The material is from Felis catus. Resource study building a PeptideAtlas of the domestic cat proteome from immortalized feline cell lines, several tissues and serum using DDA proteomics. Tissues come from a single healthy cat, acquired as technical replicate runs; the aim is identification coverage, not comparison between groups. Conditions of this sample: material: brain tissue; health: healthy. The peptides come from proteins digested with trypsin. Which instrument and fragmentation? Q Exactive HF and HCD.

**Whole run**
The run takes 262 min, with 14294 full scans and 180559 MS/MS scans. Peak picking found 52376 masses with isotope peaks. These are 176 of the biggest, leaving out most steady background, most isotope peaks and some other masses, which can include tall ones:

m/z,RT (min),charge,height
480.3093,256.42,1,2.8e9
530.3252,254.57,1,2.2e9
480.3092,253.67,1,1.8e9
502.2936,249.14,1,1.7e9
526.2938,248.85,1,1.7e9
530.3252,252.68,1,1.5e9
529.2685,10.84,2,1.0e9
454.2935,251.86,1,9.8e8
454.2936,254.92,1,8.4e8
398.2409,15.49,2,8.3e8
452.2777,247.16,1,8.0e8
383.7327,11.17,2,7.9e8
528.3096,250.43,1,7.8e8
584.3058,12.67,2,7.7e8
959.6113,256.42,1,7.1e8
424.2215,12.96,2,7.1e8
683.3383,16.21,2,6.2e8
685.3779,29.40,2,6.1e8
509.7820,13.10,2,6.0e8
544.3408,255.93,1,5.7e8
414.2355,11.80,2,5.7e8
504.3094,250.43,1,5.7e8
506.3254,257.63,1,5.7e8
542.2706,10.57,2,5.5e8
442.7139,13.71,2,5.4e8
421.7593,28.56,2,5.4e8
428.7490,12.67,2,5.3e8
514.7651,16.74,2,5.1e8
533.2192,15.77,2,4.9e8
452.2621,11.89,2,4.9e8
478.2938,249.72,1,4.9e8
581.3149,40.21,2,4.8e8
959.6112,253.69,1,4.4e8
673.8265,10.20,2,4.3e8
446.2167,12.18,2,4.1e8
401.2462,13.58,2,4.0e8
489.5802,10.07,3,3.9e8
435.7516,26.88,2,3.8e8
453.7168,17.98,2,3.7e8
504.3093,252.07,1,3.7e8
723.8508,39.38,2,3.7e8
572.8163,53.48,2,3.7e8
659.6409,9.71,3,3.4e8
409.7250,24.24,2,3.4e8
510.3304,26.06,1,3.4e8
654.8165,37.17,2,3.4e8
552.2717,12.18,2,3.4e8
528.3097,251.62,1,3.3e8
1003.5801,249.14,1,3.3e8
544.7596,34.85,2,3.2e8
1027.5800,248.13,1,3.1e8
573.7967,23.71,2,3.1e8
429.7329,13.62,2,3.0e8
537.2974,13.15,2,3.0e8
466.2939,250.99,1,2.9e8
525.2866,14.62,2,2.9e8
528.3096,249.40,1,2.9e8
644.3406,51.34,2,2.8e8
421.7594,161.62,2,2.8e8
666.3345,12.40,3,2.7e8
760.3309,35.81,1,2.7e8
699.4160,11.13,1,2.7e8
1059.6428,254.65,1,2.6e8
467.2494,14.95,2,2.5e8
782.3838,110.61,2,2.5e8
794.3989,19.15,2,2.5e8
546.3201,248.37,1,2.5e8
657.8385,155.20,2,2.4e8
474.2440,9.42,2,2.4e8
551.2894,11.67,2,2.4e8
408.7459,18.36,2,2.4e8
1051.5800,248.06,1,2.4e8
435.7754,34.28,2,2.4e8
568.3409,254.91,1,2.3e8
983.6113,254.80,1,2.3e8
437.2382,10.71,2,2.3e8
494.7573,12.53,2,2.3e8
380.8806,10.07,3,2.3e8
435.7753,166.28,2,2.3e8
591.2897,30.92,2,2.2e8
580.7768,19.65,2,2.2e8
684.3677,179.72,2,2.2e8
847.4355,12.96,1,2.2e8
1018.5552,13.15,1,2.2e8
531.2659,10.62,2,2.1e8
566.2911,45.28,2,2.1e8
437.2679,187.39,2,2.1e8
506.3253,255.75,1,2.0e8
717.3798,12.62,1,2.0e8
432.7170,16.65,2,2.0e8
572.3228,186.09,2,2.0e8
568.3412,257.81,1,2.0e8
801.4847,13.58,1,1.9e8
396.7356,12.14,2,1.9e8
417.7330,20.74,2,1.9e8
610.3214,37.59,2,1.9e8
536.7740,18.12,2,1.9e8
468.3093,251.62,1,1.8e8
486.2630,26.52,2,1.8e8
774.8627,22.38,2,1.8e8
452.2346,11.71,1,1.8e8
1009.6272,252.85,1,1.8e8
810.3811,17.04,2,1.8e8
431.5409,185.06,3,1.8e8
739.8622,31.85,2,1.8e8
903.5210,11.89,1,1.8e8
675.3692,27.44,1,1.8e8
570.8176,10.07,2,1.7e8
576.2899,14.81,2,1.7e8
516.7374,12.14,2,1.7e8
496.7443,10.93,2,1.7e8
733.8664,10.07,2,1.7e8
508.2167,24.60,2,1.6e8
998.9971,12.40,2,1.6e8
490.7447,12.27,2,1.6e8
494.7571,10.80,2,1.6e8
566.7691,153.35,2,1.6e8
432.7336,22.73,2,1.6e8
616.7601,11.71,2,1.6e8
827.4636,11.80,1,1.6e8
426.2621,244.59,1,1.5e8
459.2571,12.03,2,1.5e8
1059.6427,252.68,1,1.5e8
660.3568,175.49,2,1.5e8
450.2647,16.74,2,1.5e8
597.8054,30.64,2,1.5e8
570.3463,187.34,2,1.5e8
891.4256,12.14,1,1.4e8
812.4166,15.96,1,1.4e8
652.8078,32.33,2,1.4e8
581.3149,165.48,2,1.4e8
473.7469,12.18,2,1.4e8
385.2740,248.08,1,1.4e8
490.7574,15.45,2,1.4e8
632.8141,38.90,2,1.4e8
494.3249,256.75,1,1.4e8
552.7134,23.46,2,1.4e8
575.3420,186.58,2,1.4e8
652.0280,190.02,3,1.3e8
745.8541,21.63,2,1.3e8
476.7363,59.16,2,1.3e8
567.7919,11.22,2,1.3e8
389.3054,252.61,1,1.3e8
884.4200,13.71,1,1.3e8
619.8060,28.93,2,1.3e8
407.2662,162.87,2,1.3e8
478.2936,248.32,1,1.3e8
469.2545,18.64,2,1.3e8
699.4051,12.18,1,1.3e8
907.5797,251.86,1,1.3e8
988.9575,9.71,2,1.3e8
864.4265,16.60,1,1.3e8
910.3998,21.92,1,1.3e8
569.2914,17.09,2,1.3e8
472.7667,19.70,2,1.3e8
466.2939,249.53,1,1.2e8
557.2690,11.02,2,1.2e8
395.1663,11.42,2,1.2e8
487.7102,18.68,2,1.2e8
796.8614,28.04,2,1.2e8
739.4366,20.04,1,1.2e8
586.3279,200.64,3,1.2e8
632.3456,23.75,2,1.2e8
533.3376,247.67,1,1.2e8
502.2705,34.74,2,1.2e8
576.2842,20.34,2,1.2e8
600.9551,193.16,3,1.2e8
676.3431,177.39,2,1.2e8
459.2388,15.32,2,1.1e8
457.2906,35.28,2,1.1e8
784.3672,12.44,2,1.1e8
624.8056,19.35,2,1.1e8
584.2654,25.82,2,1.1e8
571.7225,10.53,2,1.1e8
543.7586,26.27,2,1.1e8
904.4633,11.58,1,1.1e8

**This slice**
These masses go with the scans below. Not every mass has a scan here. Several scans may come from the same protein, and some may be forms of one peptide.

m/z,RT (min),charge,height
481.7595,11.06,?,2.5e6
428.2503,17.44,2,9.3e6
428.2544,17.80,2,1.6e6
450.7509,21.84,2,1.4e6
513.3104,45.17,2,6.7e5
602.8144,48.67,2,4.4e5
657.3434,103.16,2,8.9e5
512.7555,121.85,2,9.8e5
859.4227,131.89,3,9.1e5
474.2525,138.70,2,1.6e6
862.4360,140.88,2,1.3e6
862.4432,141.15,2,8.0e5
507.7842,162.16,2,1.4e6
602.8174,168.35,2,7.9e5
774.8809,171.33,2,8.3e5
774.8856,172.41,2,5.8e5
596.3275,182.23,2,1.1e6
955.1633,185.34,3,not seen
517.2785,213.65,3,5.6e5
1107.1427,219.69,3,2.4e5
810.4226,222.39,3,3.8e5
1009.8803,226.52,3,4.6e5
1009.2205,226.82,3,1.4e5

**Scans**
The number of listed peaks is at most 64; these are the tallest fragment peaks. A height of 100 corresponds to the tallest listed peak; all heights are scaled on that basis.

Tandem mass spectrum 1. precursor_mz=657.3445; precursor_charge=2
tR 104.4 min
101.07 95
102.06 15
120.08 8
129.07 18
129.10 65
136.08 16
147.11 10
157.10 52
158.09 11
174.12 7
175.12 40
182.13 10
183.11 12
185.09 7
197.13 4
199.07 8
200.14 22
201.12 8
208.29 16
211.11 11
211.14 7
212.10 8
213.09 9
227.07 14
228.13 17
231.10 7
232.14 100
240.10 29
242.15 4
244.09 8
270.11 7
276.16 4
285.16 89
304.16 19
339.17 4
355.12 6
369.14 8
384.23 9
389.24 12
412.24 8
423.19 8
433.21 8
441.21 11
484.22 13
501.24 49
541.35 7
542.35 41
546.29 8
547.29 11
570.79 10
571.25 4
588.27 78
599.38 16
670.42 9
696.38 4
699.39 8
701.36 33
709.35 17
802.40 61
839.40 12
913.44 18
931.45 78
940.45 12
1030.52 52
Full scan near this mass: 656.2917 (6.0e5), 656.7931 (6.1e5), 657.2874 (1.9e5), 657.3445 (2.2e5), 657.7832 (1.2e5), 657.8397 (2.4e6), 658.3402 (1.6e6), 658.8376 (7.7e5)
Suggested sequence: [Gln->pyro-Glu]-QQEQFAPILEK, probability 0.90
Ions assigned: 101.07 immonium Q; 102.06 immonium E; 120.08 immonium F; 129.10 y1-18; 147.11 y1; 212.10 a2; 240.10 b2; 276.16 y2; 369.14 b3; 389.24 y3; 599.38 y5; 670.42 y6
Another precursor seems to contribute: GVQVETISPGDGR/2 at m/z 657.84, with 157.10 b2; 175.12 y1; 232.14 y2; 285.16 b3; 384.23 b4; 501.24 y5; 588.27 y6; 701.36 y7; 802.40 y8; 931.45 y9; 1030.52 y10

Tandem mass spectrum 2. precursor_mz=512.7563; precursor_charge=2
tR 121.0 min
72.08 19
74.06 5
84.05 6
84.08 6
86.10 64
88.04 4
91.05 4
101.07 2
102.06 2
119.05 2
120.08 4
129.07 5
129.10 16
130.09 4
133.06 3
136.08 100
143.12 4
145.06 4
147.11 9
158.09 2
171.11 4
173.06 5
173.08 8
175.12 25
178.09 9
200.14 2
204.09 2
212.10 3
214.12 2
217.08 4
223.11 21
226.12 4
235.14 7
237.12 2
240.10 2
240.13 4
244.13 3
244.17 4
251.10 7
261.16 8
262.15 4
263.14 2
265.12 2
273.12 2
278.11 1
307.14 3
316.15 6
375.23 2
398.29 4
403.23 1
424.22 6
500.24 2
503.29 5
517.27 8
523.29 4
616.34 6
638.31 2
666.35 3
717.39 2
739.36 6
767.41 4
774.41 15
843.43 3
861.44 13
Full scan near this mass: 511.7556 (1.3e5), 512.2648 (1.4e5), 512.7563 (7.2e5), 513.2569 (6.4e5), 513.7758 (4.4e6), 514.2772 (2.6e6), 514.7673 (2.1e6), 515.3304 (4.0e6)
Suggested sequence: YSGTVNLDR, probability 0.99
Ions assigned: 72.08 immonium V; 74.06 immonium T; 86.10 immonium L/I; 88.04 immonium D; 136.08 immonium Y; 145.06 int. SG; 158.09 y1-17; 175.12 y1; 214.12 int. VN; 223.11 a2; 251.10 b2; 273.12 y2-17; 403.23 y3; 500.24 y4-17; 517.27 y4; 616.34 y5; 717.39 y6; 774.41 y7; 843.43 y8-18; 861.44 y8

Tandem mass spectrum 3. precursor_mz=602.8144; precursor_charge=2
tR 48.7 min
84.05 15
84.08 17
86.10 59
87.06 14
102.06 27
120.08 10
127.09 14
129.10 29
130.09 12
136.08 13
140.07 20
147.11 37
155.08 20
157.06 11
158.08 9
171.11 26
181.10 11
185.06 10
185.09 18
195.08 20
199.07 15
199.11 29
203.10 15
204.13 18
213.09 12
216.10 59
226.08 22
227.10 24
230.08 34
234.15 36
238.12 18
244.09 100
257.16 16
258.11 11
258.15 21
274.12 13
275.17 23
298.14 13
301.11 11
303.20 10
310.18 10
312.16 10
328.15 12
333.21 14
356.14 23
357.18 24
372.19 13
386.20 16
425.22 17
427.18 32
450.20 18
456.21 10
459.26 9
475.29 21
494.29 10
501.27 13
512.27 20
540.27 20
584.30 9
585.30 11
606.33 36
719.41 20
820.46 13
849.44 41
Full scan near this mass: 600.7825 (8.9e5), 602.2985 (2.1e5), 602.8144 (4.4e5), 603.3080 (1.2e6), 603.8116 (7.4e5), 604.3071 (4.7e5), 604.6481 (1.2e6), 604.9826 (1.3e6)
Suggested sequence: ETGPTLMAAVSK, probability 0.99
Ions assigned: 84.05 immonium E-18; 84.08 immonium K-17; 86.10 immonium L/I; 102.06 a1; 129.10 y1-18; 130.09 y1-17; 147.11 y1; 203.10 a2; 213.09 b2-18; 234.15 y2; 258.15 int. AVS; 274.12 int. MAA; 333.21 y3; 357.18 int. TGPT; 459.26 y9^2; 475.29 y5; 606.33 y6; 719.41 y7; 820.46 y8

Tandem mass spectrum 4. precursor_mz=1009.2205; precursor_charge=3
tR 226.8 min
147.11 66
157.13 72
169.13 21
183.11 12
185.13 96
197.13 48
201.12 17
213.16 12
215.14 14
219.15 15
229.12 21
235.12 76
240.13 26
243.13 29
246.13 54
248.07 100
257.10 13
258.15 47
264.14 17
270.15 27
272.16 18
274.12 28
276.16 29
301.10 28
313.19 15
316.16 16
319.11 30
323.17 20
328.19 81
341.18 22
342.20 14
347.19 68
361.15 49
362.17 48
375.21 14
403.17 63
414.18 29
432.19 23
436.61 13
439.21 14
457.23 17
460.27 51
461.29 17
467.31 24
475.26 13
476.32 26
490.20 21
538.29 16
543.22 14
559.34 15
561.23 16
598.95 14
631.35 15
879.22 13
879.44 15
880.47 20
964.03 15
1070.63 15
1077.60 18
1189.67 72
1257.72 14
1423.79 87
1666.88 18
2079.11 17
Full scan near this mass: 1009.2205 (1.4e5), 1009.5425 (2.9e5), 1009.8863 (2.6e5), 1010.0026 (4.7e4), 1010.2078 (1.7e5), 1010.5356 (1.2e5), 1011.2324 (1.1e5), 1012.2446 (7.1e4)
Suggested sequence: IASC[Carbamidomethyl]LEVLDVFLNQPHPVLSSFVLAEK, probability 0.90
Ions assigned: 147.11 y1; 157.13 a2; 185.13 b2; 258.15 y2-18; 272.16 b3; 276.16 y2; 301.10 int. ASC[Carbamidomethyl]-18; 319.11 int. ASC[Carbamidomethyl]; 328.19 int. VLD; 342.20 int. LEV; 347.19 y3; 361.15 int. SC[Carbamidomethyl]L; 362.17 int. DVF; 403.17 int. C[Carbamidomethyl]LE; 414.18 b4-18; 432.19 b4; 457.23 int. EVLD; 460.27 y4; 490.20 int. SC[Carbamidomethyl]LE; 559.34 y5; 631.35 int. PHPVLS; 880.47 y8; 1189.67 y11; 1423.79 y13

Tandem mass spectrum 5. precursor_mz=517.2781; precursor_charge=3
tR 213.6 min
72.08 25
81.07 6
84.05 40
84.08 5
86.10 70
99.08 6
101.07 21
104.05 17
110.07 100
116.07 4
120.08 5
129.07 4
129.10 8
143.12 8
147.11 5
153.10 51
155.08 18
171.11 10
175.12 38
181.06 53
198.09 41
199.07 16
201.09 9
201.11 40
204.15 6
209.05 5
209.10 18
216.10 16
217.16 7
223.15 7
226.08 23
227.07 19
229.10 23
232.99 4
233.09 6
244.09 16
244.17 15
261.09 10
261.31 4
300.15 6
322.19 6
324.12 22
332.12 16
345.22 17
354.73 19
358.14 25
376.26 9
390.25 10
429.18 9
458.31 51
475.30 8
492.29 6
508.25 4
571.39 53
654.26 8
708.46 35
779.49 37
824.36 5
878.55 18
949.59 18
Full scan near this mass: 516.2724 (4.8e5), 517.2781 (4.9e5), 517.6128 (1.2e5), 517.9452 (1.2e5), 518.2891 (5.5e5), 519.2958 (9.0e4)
Suggested sequence: QDPMEAVAHILGIR, probability 0.99
Ions assigned: 72.08 immonium V; 84.05 immonium E-18; 86.10 immonium L/I; 101.07 a1; 104.05 immonium M; 110.07 immonium H; 143.12 int. AV-28; 171.11 int. AV; 175.12 y1; 201.09 int. EA; 201.11 int. PM-28; 209.10 int. AH; 216.10 a2; 226.08 b2-18; 227.07 b2-17; 229.10 int. PM; 233.09 int. ME-28; 244.09 b2; 261.09 int. ME; 300.15 int. EAV; 322.19 int. AHI; 324.12 b3-17; 332.12 int. MEA; 345.22 y3; 354.73 y6^2; 358.14 int. PME; 390.25 y7^2; 429.18 int. PMEA; 458.31 y4; 475.30 y9^2; 571.39 y5; 654.26 b6-18; 708.46 y6; 779.49 y7; 824.36 b8-18; 878.55 y8; 949.59 y9

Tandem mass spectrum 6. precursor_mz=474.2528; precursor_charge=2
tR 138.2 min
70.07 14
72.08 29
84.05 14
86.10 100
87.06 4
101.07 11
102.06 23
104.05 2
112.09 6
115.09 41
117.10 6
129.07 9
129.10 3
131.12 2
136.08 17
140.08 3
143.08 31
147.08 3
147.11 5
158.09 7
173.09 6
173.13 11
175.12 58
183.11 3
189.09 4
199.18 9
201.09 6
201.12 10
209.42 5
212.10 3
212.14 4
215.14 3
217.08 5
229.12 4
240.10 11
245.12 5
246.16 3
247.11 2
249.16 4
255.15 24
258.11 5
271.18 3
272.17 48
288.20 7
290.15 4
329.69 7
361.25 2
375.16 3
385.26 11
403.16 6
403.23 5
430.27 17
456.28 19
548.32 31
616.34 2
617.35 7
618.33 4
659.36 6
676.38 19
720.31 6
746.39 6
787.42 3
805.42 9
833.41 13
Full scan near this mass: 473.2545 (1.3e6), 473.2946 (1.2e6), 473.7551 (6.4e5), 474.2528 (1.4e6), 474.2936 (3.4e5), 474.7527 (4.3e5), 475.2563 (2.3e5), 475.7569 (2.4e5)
Suggested sequence: AAEQYIPR, probability 0.99
Ions assigned: 70.07 immonium P; 84.05 immonium E-18; 86.10 immonium L/I; 101.07 immonium Q; 102.06 immonium E; 112.09 immonium R-17; 115.09 a2; 136.08 immonium Y; 143.08 b2; 158.09 y1-17; 173.09 int. AE-28; 175.12 y1; 201.09 int. AE; 240.10 int. EQ-18; 255.15 y2-17; 258.11 int. EQ; 272.17 y2; 385.26 y3; 548.32 y4; 659.36 y5-17; 676.38 y5; 787.42 y6-18; 805.42 y6

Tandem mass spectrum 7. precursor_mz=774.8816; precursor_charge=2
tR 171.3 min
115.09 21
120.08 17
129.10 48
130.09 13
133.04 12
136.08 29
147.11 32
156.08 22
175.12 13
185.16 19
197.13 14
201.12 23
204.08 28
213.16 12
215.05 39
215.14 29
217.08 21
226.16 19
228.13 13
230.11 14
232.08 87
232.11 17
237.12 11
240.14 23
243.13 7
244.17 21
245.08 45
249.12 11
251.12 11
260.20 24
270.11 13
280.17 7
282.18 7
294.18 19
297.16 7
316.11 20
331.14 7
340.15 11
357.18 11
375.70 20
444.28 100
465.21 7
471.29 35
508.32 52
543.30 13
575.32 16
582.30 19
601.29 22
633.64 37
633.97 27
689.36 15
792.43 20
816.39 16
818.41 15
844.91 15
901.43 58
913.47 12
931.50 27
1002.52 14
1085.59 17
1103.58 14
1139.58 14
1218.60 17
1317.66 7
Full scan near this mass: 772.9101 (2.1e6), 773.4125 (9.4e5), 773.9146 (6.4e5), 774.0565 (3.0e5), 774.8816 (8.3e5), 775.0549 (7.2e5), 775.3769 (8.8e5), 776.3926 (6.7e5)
Suggested sequence: AC[Carbamidomethyl]VDTALENMPSLK, probability 0.99
Ions assigned: 129.10 y1-18; 130.09 y1-17; 133.04 immonium C(cam); 147.11 y1; 204.08 a2; 232.08 b2; 260.20 y2; 331.14 b3; 357.18 int. LEN; 444.28 y4; 575.32 y5; 601.29 y11-17^2; 689.36 y6; 818.41 y7; 913.47 y8-18; 931.50 y8; 1002.52 y9; 1103.58 y10; 1218.60 y11; 1317.66 y12

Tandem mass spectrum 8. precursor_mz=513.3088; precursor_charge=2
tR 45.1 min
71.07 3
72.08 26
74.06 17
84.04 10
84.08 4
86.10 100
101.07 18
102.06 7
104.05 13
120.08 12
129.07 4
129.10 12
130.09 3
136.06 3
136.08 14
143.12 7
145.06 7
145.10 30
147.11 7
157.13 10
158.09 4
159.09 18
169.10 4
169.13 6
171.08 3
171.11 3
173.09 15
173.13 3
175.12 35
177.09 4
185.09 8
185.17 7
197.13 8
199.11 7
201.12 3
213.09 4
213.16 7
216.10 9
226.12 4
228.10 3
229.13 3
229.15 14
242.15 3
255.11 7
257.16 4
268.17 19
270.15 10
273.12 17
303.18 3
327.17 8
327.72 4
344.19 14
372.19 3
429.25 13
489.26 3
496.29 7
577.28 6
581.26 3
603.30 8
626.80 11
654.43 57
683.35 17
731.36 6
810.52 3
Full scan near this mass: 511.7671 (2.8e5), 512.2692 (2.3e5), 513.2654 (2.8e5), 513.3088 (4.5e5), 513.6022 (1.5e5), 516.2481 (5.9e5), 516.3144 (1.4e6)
Suggested sequence: SGAGVPAVVLR, probability 0.98
Ions assigned: 72.08 immonium V; 86.10 immonium L/I; 145.06 b2; 158.09 y1-17; 175.12 y1; 216.10 b3; 255.11 b4-18; 268.17 int. VPA; 273.12 b4; 327.72 y6^2; 344.19 a5; 372.19 b5; 654.43 y6; 810.52 y8

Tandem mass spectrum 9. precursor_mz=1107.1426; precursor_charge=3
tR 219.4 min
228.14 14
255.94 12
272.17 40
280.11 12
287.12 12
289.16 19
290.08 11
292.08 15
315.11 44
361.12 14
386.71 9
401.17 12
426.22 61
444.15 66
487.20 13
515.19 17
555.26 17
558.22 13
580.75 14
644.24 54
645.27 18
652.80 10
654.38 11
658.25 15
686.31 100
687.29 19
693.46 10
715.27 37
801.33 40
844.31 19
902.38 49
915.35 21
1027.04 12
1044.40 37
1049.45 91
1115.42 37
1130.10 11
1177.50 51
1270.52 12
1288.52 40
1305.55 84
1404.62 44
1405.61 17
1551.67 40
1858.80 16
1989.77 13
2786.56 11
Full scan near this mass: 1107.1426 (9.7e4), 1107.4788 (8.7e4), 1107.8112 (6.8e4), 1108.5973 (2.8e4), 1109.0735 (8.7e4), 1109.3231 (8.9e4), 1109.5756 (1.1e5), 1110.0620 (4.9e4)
Suggested sequence: LTPGC[Carbamidomethyl]EAEAEAEAMC[Carbamidomethyl]FFVQQFTDMEHNR as its M+1 isotope, probability 0.90
Ions assigned: 228.14 int. VQ; 289.16 y2; 290.08 int. C[Carbamidomethyl]E; 292.08 int. MC[Carbamidomethyl]; 315.11 int. PGC[Carbamidomethyl]; 361.12 int. C[Carbamidomethyl]EA; 401.17 y6^2; 426.22 y3; 444.15 int. PGC[Carbamidomethyl]E; 515.19 int. PGC[Carbamidomethyl]EA; 555.26 y4; 580.75 y9-17^2; 644.24 int. PGC[Carbamidomethyl]EAE; 686.31 y5; 801.33 y6; 902.38 y7; 1049.45 y8; 1177.50 y9; 1288.52 y10-17; 1305.55 y10; 1404.62 y11; 1858.80 y14

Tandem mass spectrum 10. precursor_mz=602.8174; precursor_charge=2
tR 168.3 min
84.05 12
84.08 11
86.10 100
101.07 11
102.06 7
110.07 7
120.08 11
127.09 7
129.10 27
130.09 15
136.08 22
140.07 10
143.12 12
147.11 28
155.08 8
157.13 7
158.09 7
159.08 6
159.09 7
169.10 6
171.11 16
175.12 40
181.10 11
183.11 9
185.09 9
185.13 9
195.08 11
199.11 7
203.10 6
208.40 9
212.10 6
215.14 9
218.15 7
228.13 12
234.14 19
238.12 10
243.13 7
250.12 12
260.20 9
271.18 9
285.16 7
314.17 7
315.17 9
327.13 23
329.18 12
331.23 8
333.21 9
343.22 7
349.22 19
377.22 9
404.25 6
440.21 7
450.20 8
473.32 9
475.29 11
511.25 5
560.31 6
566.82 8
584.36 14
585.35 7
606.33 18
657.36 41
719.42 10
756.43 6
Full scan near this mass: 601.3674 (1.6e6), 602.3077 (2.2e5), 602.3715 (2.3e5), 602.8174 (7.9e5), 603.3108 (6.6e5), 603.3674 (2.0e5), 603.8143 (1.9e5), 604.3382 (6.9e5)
Same precursor as scan 3, but 120 min later. Recurring here: scan 3's y1, y2, y3, y5, y6 and y7.
Suggested sequence: ETGPTLMAAVSK, probability 0.99
Ions assigned: 84.05 immonium E-18; 84.08 immonium K-17; 86.10 immonium L/I; 102.06 a1; 129.10 y1-18; 130.09 y1-17; 147.11 y1; 203.10 a2; 234.14 y2; 329.18 int. AAVS; 333.21 y3; 404.25 y4; 475.29 y5; 606.33 y6; 719.42 y7

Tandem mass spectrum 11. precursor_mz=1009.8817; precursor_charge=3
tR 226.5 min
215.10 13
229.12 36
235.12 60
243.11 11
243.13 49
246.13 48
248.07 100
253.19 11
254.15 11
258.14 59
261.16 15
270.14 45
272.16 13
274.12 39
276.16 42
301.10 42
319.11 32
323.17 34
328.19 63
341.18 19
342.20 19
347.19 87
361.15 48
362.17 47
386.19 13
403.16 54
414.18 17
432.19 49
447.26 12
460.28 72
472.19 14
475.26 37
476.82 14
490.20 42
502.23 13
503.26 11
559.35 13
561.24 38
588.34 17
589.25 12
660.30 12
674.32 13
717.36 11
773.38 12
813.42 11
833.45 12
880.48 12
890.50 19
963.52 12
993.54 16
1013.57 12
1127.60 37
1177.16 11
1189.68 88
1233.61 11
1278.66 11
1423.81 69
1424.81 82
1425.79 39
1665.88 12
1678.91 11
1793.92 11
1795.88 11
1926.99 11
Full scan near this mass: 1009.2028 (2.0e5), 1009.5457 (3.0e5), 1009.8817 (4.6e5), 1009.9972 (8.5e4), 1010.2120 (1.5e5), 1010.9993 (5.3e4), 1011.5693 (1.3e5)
Suggested sequence: IASC[Carbamidomethyl]LEVLDVFLNQPHPVLSSFVLAEK as its M+2 isotope, probability 0.85 / IASC[Carbamidomethyl]LEVLDVFLN[Deamidated]QPHPVLSSFVLAEK as its M+1 isotope, probability 0.10
Ions assigned, assuming the first: 254.15 b3-18; 258.14 y2-18; 272.16 b3; 276.16 y2; 301.10 int. ASC[Carbamidomethyl]-18; 319.11 int. ASC[Carbamidomethyl]; 328.19 int. VLD; 342.20 int. LEV; 347.19 y3; 361.15 int. SC[Carbamidomethyl]L; 362.17 int. DVF; 403.16 int. C[Carbamidomethyl]LE; 414.18 b4-18; 432.19 b4; 447.26 int. SFVL; 460.28 y4; 475.26 int. LDVF; 490.20 int. SC[Carbamidomethyl]LE; 559.35 y5; 674.32 b6; 773.38 b7; 833.45 y15^2; 880.48 y8; 963.52 y17^2; 1189.68 y11; 1423.81 y13; 1424.81 y13 isotope; 1665.88 y15

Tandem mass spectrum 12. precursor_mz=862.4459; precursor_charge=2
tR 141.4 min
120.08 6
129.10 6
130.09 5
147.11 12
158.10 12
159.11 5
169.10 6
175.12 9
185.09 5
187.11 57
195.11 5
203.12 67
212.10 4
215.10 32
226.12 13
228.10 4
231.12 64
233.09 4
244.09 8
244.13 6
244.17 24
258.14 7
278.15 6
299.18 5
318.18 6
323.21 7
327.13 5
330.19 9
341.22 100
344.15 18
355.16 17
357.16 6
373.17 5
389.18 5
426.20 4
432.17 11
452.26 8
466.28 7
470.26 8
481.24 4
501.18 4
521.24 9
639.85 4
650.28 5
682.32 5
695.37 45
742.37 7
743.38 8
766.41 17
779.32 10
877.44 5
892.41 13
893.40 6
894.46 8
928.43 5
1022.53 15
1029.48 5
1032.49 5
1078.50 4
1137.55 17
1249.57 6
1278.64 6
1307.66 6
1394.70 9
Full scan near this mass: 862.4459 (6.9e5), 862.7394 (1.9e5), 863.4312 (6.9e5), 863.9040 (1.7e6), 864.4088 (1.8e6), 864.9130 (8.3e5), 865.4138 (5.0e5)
Suggested sequence: MVVSGLDGAQAPQEPPK, probability 0.99
Ions assigned: 129.10 y1-18; 130.09 y1-17; 147.11 y1; 159.11 int. VS-28; 169.10 int. AP; 187.11 int. VS; 195.11 int. PP; 203.12 a2; 226.12 int. PQ; 231.12 b2; 244.09 int. DGA; 244.13 int. VSG; 244.17 y2; 323.21 y3-18; 330.19 b3; 341.22 y3; 355.16 int. PQE; 373.17 int. SGLD; 426.20 int. APQE; 470.26 y4; 695.37 y6; 766.41 y7; 877.44 y8-17; 894.46 y8; 1022.53 y10; 1137.55 y11; 1307.66 y13; 1394.70 y14

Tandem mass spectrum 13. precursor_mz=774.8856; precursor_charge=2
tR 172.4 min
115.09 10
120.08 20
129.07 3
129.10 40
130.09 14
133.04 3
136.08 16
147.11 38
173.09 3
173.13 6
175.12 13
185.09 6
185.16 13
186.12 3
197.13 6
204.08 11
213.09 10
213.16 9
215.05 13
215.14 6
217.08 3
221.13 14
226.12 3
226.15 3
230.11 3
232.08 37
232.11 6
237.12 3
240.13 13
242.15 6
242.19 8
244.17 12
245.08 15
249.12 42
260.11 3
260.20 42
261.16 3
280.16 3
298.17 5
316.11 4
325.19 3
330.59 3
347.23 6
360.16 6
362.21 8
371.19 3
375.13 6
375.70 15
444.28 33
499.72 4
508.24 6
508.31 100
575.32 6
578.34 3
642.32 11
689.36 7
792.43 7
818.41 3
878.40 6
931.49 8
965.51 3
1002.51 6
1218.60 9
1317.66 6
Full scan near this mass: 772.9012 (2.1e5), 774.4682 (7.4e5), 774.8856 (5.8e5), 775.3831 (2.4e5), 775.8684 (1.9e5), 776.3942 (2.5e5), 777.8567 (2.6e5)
The same precursor as scan 7. The peaks in common include scan 7's y4, y5, y6, y7, y8, y9, y11 and y12.
Suggested sequence: AC[Carbamidomethyl]VDTALENMPSLK, probability 0.99
Ions assigned: 129.10 y1-18; 130.09 y1-17; 133.04 immonium C(cam); 147.11 y1; 204.08 a2; 232.08 b2; 242.19 y2-18; 260.20 y2; 280.16 int. PSL-18; 298.17 int. PSL; 347.23 y3; 375.13 int. C[Carbamidomethyl]VD; 444.28 y4; 575.32 y5; 689.36 y6; 818.41 y7; 931.49 y8; 1002.51 y9; 1218.60 y11; 1317.66 y12

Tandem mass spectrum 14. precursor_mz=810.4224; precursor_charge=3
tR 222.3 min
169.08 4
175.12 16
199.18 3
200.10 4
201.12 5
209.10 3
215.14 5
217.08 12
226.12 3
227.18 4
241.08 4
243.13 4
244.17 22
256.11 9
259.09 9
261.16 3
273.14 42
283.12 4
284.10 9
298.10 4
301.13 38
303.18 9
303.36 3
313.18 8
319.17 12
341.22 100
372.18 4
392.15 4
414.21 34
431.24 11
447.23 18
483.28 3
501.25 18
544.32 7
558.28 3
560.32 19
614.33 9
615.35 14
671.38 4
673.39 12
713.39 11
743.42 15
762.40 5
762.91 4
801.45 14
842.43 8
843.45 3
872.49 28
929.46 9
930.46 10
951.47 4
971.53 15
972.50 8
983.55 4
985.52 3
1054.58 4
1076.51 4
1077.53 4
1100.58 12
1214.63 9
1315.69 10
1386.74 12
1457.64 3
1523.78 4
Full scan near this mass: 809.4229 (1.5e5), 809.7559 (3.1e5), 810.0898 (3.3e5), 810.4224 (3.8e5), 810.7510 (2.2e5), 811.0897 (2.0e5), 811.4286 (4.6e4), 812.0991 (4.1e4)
Suggested sequence: NWLLFAC[Carbamidomethyl]HATNEVAQLIQGSR as its M+1 isotope, probability 0.99
Ions assigned: 175.12 y1; 199.18 int. LL-28; 200.10 int. AQ; 209.10 int. HA; 227.18 int. LL; 261.16 int. LF; 273.14 a2; 283.12 b2-18; 284.10 b2-17; 298.10 int. C[Carbamidomethyl]H; 301.13 b2; 313.18 int. AQL; 319.17 y3; 414.21 b3; 447.23 y4; 560.32 y5; 673.39 y6; 762.40 y14^2; 801.45 y7; 872.49 y8; 951.47 y17^2; 1214.63 y11; 1315.69 y12; 1386.74 y13; 1457.64 b12; 1523.78 y14

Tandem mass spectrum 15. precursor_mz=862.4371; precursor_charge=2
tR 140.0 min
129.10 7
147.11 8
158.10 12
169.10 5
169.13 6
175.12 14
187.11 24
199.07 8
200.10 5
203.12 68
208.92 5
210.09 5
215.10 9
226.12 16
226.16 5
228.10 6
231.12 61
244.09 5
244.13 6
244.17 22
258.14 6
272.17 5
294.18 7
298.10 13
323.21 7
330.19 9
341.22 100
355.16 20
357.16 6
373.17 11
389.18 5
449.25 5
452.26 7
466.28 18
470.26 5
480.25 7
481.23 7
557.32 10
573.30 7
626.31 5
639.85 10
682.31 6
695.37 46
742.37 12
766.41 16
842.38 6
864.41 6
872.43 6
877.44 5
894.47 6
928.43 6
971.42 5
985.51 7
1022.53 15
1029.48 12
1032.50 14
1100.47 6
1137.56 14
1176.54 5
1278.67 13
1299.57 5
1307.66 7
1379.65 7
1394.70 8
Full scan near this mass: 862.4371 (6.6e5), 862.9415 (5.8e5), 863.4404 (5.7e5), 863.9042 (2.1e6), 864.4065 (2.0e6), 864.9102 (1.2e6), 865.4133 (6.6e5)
The same precursor as scan 12. Shared peaks include scan 12's y4, y6, y7, y8, y10, y11, y13 and y14.
Suggested sequence: MVVSGLDGAQAPQEPPK, probability 0.99
Ions assigned: 129.10 y1-18; 147.11 y1; 169.10 int. AP; 187.11 int. VS; 200.10 int. AQ; 203.12 a2; 226.12 int. PQ; 226.16 y2-18; 231.12 b2; 244.09 int. DGA; 244.13 int. VSG; 244.17 y2; 258.14 int. SGL; 323.21 y3-18; 330.19 b3; 341.22 y3; 355.16 int. PQE; 373.17 int. SGLD; 470.26 y4; 695.37 y6; 766.41 y7; 877.44 y8-17; 894.47 y8; 1022.53 y10; 1137.56 y11; 1307.66 y13; 1394.70 y14

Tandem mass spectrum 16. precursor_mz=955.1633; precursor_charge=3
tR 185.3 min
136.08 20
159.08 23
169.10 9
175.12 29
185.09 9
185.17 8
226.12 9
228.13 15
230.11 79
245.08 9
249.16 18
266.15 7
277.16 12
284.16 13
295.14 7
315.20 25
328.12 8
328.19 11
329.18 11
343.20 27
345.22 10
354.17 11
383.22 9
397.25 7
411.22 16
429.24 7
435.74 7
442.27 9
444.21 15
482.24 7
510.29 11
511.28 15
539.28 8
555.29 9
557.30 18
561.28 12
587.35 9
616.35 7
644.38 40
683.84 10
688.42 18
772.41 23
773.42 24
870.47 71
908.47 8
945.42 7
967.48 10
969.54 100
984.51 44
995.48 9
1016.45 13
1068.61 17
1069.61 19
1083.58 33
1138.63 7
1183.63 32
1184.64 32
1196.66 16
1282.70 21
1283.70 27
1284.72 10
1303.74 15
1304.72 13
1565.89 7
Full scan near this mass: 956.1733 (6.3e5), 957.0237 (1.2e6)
Suggested sequence: EDTPAGQQAQLNLSTLLVNPEGPTLTR, probability 0.90
Ions assigned: 175.12 y1; 226.12 int. PAG; 245.08 b2; 328.12 b3-18; 435.74 y8^2; 587.35 y5; 644.38 y6; 773.42 y7; 870.47 y8; 967.48 y9-17; 984.51 y9; 1083.58 y10; 1138.63 y21-17^2; 1196.66 y11

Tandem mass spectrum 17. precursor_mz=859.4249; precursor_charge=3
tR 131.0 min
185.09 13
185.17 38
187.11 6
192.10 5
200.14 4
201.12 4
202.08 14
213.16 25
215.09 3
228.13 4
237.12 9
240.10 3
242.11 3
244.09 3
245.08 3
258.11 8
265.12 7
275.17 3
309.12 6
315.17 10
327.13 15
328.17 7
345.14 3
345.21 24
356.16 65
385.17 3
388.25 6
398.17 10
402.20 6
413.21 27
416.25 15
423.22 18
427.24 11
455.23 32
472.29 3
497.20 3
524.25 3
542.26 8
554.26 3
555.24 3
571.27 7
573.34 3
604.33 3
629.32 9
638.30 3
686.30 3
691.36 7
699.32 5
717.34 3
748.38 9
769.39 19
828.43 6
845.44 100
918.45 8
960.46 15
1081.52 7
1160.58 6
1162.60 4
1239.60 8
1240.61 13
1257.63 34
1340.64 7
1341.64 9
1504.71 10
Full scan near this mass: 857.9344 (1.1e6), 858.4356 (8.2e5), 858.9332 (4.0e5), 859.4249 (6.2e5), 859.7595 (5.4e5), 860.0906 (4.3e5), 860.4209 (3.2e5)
Suggested sequence: C[Pyro-carbamidomethyl]VLVSNLSSTSSTPSLDPGSSELQK, probability 0.70 / anything else, probability 0.30
Ions assigned: 185.09 int. PS; 185.17 int. VL-28; 187.11 int. VS; 200.14 int. NL-28; 201.12 int. LS; 202.08 int. SN; 213.16 int. VL; 215.09 a2; 228.13 int. NL; 242.11 int. PGS; 275.17 y2; 315.17 int. SNL; 328.17 a3; 356.16 b3; 388.25 y3; 402.20 int. SNLS; 413.21 int. PSLD; 423.22 y8^2; 455.23 b4; 524.25 b5-18; 542.26 b5; 571.27 int. PGSSEL; 604.33 y5; 629.32 y12^2; 638.30 b6-18; 691.36 y6; 748.38 y7; 769.39 b7; 845.44 y8; 960.46 y9; 1160.58 y11; 1240.61 y12-17; 1257.63 y12; 1341.64 y13-17

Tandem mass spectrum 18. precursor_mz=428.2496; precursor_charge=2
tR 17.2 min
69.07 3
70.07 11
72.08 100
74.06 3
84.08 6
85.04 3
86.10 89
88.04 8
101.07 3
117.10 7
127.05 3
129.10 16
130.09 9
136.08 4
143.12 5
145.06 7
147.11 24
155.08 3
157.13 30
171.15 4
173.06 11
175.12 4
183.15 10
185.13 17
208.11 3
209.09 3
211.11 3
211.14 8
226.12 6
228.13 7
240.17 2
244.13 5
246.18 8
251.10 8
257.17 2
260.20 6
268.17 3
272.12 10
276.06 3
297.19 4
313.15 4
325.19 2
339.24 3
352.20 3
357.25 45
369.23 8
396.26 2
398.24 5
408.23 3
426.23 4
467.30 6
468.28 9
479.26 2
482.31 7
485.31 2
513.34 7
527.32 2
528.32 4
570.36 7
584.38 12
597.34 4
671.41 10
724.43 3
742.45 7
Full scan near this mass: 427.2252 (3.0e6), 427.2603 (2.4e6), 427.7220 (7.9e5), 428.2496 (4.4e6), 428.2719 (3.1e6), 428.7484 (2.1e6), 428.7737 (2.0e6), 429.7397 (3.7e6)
Suggested sequence: DGVVQPLK, probability 0.99
Ions assigned: 70.07 immonium P; 72.08 immonium V; 84.08 immonium K-17; 86.10 immonium L/I; 88.04 a1; 101.07 immonium Q; 129.10 y1-18; 130.09 y1-17; 145.06 a2; 147.11 y1; 173.06 b2; 183.15 int. PL-28; 211.14 int. PL; 226.12 int. QP; 228.13 int. VQ; 244.13 a3; 260.20 y2; 272.12 b3; 325.19 int. VQP; 357.25 y3; 467.30 y4-18; 468.28 y4-17; 485.31 y4; 584.38 y5
Another precursor seems to contribute: IATGPGIVK/2 at m/z 428.27, with 185.13 b2; 246.18 y2; 513.34 y5; 570.36 y6; 671.41 y7; 742.45 y8

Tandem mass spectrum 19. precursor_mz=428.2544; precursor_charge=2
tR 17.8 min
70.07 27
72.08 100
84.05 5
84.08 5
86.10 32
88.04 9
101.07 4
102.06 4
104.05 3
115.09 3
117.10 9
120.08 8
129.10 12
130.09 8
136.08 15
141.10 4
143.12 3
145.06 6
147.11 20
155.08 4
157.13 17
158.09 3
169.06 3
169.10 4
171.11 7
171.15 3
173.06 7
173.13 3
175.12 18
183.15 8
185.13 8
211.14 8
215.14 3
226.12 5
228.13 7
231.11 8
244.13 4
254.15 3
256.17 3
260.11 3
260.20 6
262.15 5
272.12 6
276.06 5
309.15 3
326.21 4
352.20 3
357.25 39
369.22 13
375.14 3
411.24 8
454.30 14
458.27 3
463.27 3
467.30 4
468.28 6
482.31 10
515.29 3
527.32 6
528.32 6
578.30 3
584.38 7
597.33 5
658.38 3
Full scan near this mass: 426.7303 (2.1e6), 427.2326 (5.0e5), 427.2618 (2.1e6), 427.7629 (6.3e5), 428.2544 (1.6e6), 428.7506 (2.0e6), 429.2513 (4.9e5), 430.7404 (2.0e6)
The same precursor as scan 18. The peaks in common include scan 18's b2, b3, y1, y2, y3 and y5.
Suggested sequence: DGVVQPLK, probability 0.95
Ions assigned: 70.07 immonium P; 72.08 immonium V; 84.05 immonium Q-17; 84.08 immonium K-17; 86.10 immonium L/I; 88.04 a1; 101.07 immonium Q; 129.10 y1-18; 130.09 y1-17; 145.06 a2; 147.11 y1; 173.06 b2; 183.15 int. PL-28; 211.14 int. PL; 226.12 int. QP; 228.13 int. VQ; 244.13 a3; 256.17 int. GVV; 260.20 y2; 272.12 b3; 357.25 y3; 467.30 y4-18; 468.28 y4-17; 578.30 b6-18; 584.38 y5

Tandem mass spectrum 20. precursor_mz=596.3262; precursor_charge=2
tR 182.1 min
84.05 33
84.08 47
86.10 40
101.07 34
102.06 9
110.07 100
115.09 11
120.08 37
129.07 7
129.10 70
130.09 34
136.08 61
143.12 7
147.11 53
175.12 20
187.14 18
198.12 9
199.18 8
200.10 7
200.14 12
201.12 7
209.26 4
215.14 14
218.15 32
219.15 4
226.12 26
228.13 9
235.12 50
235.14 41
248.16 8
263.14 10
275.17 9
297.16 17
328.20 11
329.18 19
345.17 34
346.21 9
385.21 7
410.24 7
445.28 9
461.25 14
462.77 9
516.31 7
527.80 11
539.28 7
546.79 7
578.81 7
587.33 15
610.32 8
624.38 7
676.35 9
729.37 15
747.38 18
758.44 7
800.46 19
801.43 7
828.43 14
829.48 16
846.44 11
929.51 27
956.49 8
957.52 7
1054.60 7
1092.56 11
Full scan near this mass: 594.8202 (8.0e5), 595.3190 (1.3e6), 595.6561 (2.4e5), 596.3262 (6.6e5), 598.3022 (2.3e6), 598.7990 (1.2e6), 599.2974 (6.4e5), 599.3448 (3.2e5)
Suggested sequence: HPQALEAVQAK, probability 0.99
Ions assigned: 84.05 immonium E-18; 84.08 immonium K-17; 86.10 immonium L/I; 101.07 immonium Q; 102.06 immonium E; 110.07 immonium H; 129.10 y1-18; 130.09 y1-17; 147.11 y1; 198.12 int. PQ-28; 200.10 int. QA; 200.14 y2-18; 201.12 y2-17; 218.15 y2; 226.12 int. PQ; 228.13 int. VQ; 235.12 b2; 297.16 int. PQA; 328.20 y3-18; 329.18 y3-17; 345.17 b3-18; 346.21 y3; 385.21 int. ALEA; 410.24 int. PQAL; 445.28 y4; 516.31 y5; 527.80 y10^2; 539.28 int. PQALE; 587.33 p-18^2; 610.32 int. PQALEA; 676.35 b6; 729.37 b7-18; 747.38 b7; 758.44 y7; 828.43 b8-18; 829.48 y8; 846.44 b8; 956.49 b9-18; 957.52 y9; 1054.60 y10

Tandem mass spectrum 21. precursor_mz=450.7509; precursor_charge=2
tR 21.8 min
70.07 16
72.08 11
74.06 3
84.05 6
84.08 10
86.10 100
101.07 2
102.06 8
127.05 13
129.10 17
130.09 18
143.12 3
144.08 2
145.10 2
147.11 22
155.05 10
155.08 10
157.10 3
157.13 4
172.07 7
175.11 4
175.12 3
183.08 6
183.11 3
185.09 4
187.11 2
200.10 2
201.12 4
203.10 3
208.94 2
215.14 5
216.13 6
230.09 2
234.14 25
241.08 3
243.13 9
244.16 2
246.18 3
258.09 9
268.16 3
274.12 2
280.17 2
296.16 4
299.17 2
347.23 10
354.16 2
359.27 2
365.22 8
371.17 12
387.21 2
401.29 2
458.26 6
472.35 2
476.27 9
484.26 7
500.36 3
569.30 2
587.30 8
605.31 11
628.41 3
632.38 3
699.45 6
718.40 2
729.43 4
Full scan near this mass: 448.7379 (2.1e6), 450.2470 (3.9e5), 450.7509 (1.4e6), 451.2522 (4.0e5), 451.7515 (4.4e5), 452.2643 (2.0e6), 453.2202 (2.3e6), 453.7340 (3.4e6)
Suggested sequence: GNPC[Carbamidomethyl]ILVK, probability 0.99
Ions assigned: 70.07 immonium P; 72.08 immonium V; 84.08 immonium K-17; 86.10 immonium L/I; 129.10 y1-18; 130.09 y1-17; 144.08 a2; 147.11 y1; 155.05 b2-17; 172.07 b2; 230.09 int. PC[Carbamidomethyl]-28; 246.18 y2; 258.09 int. PC[Carbamidomethyl]; 274.12 int. C[Carbamidomethyl]I; 359.27 y3; 365.22 y6^2; 371.17 int. PC[Carbamidomethyl]I; 387.21 int. C[Carbamidomethyl]IL; 472.35 y4; 484.26 int. PC[Carbamidomethyl]IL; 632.38 y5; 729.43 y6

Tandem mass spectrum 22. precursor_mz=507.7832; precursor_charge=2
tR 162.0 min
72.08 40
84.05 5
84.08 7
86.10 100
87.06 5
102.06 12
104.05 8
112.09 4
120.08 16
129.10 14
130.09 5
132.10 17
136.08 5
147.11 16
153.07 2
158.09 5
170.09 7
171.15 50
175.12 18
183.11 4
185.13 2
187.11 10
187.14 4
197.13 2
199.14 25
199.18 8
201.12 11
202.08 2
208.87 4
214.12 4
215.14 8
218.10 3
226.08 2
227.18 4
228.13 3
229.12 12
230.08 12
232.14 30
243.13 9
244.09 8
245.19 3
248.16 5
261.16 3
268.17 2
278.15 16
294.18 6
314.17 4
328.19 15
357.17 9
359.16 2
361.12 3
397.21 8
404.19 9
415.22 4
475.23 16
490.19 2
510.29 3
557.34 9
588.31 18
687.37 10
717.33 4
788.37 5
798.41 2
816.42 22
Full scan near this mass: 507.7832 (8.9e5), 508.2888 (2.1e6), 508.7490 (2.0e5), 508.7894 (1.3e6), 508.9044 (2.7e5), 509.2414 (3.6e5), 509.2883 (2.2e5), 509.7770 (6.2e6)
Suggested sequence: VVEVLAGDGR, probability 0.99
Ions assigned: 72.08 immonium V; 84.05 immonium E-18; 86.10 immonium L/I; 102.06 immonium E; 112.09 immonium R-17; 158.09 y1-17; 171.15 a2; 175.12 y1; 185.13 int. LA; 199.14 b2; 201.12 int. VE-28; 229.12 int. VE; 230.08 int. GDG; 232.14 y2; 244.09 int. AGD; 328.19 b3; 357.17 int. LAGD; 404.19 y4; 475.23 y5; 588.31 y6; 687.37 y7; 798.41 y8-18; 816.42 y8

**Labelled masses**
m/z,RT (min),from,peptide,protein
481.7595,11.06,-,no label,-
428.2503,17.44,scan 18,DGVVQPLK,FASN
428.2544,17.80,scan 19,DGVVQPLK,FASN
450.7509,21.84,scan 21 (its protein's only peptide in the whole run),GNPC[Carbamidomethyl]ILVK,FGF2 (rests on one peptide)
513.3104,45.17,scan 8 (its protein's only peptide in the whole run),SGAGVPAVVLR,NCSTN (rests on one peptide)
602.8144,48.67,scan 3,ETGPTLMAAVSK,FASN
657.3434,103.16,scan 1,[Gln->pyro-Glu]-QQEQFAPILEK,FASN
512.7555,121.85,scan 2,YSGTVNLDR,FASN
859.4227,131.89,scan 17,C[Pyro-carbamidomethyl]VLVSNLSSTSSTPSLDPGSSELQK (uncertain),"FASN, if the peptide is right"
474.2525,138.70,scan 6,AAEQYIPR,FASN
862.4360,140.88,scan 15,MVVSGLDGAQAPQEPPK,FASN
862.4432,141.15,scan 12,MVVSGLDGAQAPQEPPK,FASN
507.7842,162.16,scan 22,VVEVLAGDGR,FASN
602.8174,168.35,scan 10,ETGPTLMAAVSK,FASN
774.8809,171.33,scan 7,AC[Carbamidomethyl]VDTALENMPSLK,FASN
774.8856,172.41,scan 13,AC[Carbamidomethyl]VDTALENMPSLK,FASN
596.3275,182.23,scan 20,HPQALEAVQAK,FASN
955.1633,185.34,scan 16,EDTPAGQQAQLNLSTLLVNPEGPTLTR,FASN
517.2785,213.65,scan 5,QDPMEAVAHILGIR,FASN
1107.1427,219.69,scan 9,LTPGC[Carbamidomethyl]EAEAEAEAMC[Carbamidomethyl]FFVQQFTDMEHNR as its M+1 isotope,FASN
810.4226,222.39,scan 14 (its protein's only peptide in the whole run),NWLLFAC[Carbamidomethyl]HATNEVAQLIQGSR as its M+1 isotope,MPC1 (rests on one peptide)
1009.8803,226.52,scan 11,IASC[Carbamidomethyl]LEVLDVFLNQPHPVLSSFVLAEK as its M+2 isotope,FASN
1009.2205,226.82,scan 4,IASC[Carbamidomethyl]LEVLDVFLNQPHPVLSSFVLAEK,FASN

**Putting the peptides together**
- Scans 1, 2, 3, 4, 5, 6, 7, 9, 10, 11, 12, 13, 15, 16, 18, 19, 20 and 22: 13 peptides of Fatty acid synthase (FASN, A0ABI7YDG3). These scans cover residues 1261-1271, 1314-1330, 1381-1394, 1397-1406, 1431-1441, 1975-1982, 2022-2033, 2151-2159, 2243-2269, 2281-2294, 2363-2389, 2512-2539 and 2586-2593 of its 2668 residues. Scan 17 may belong here too.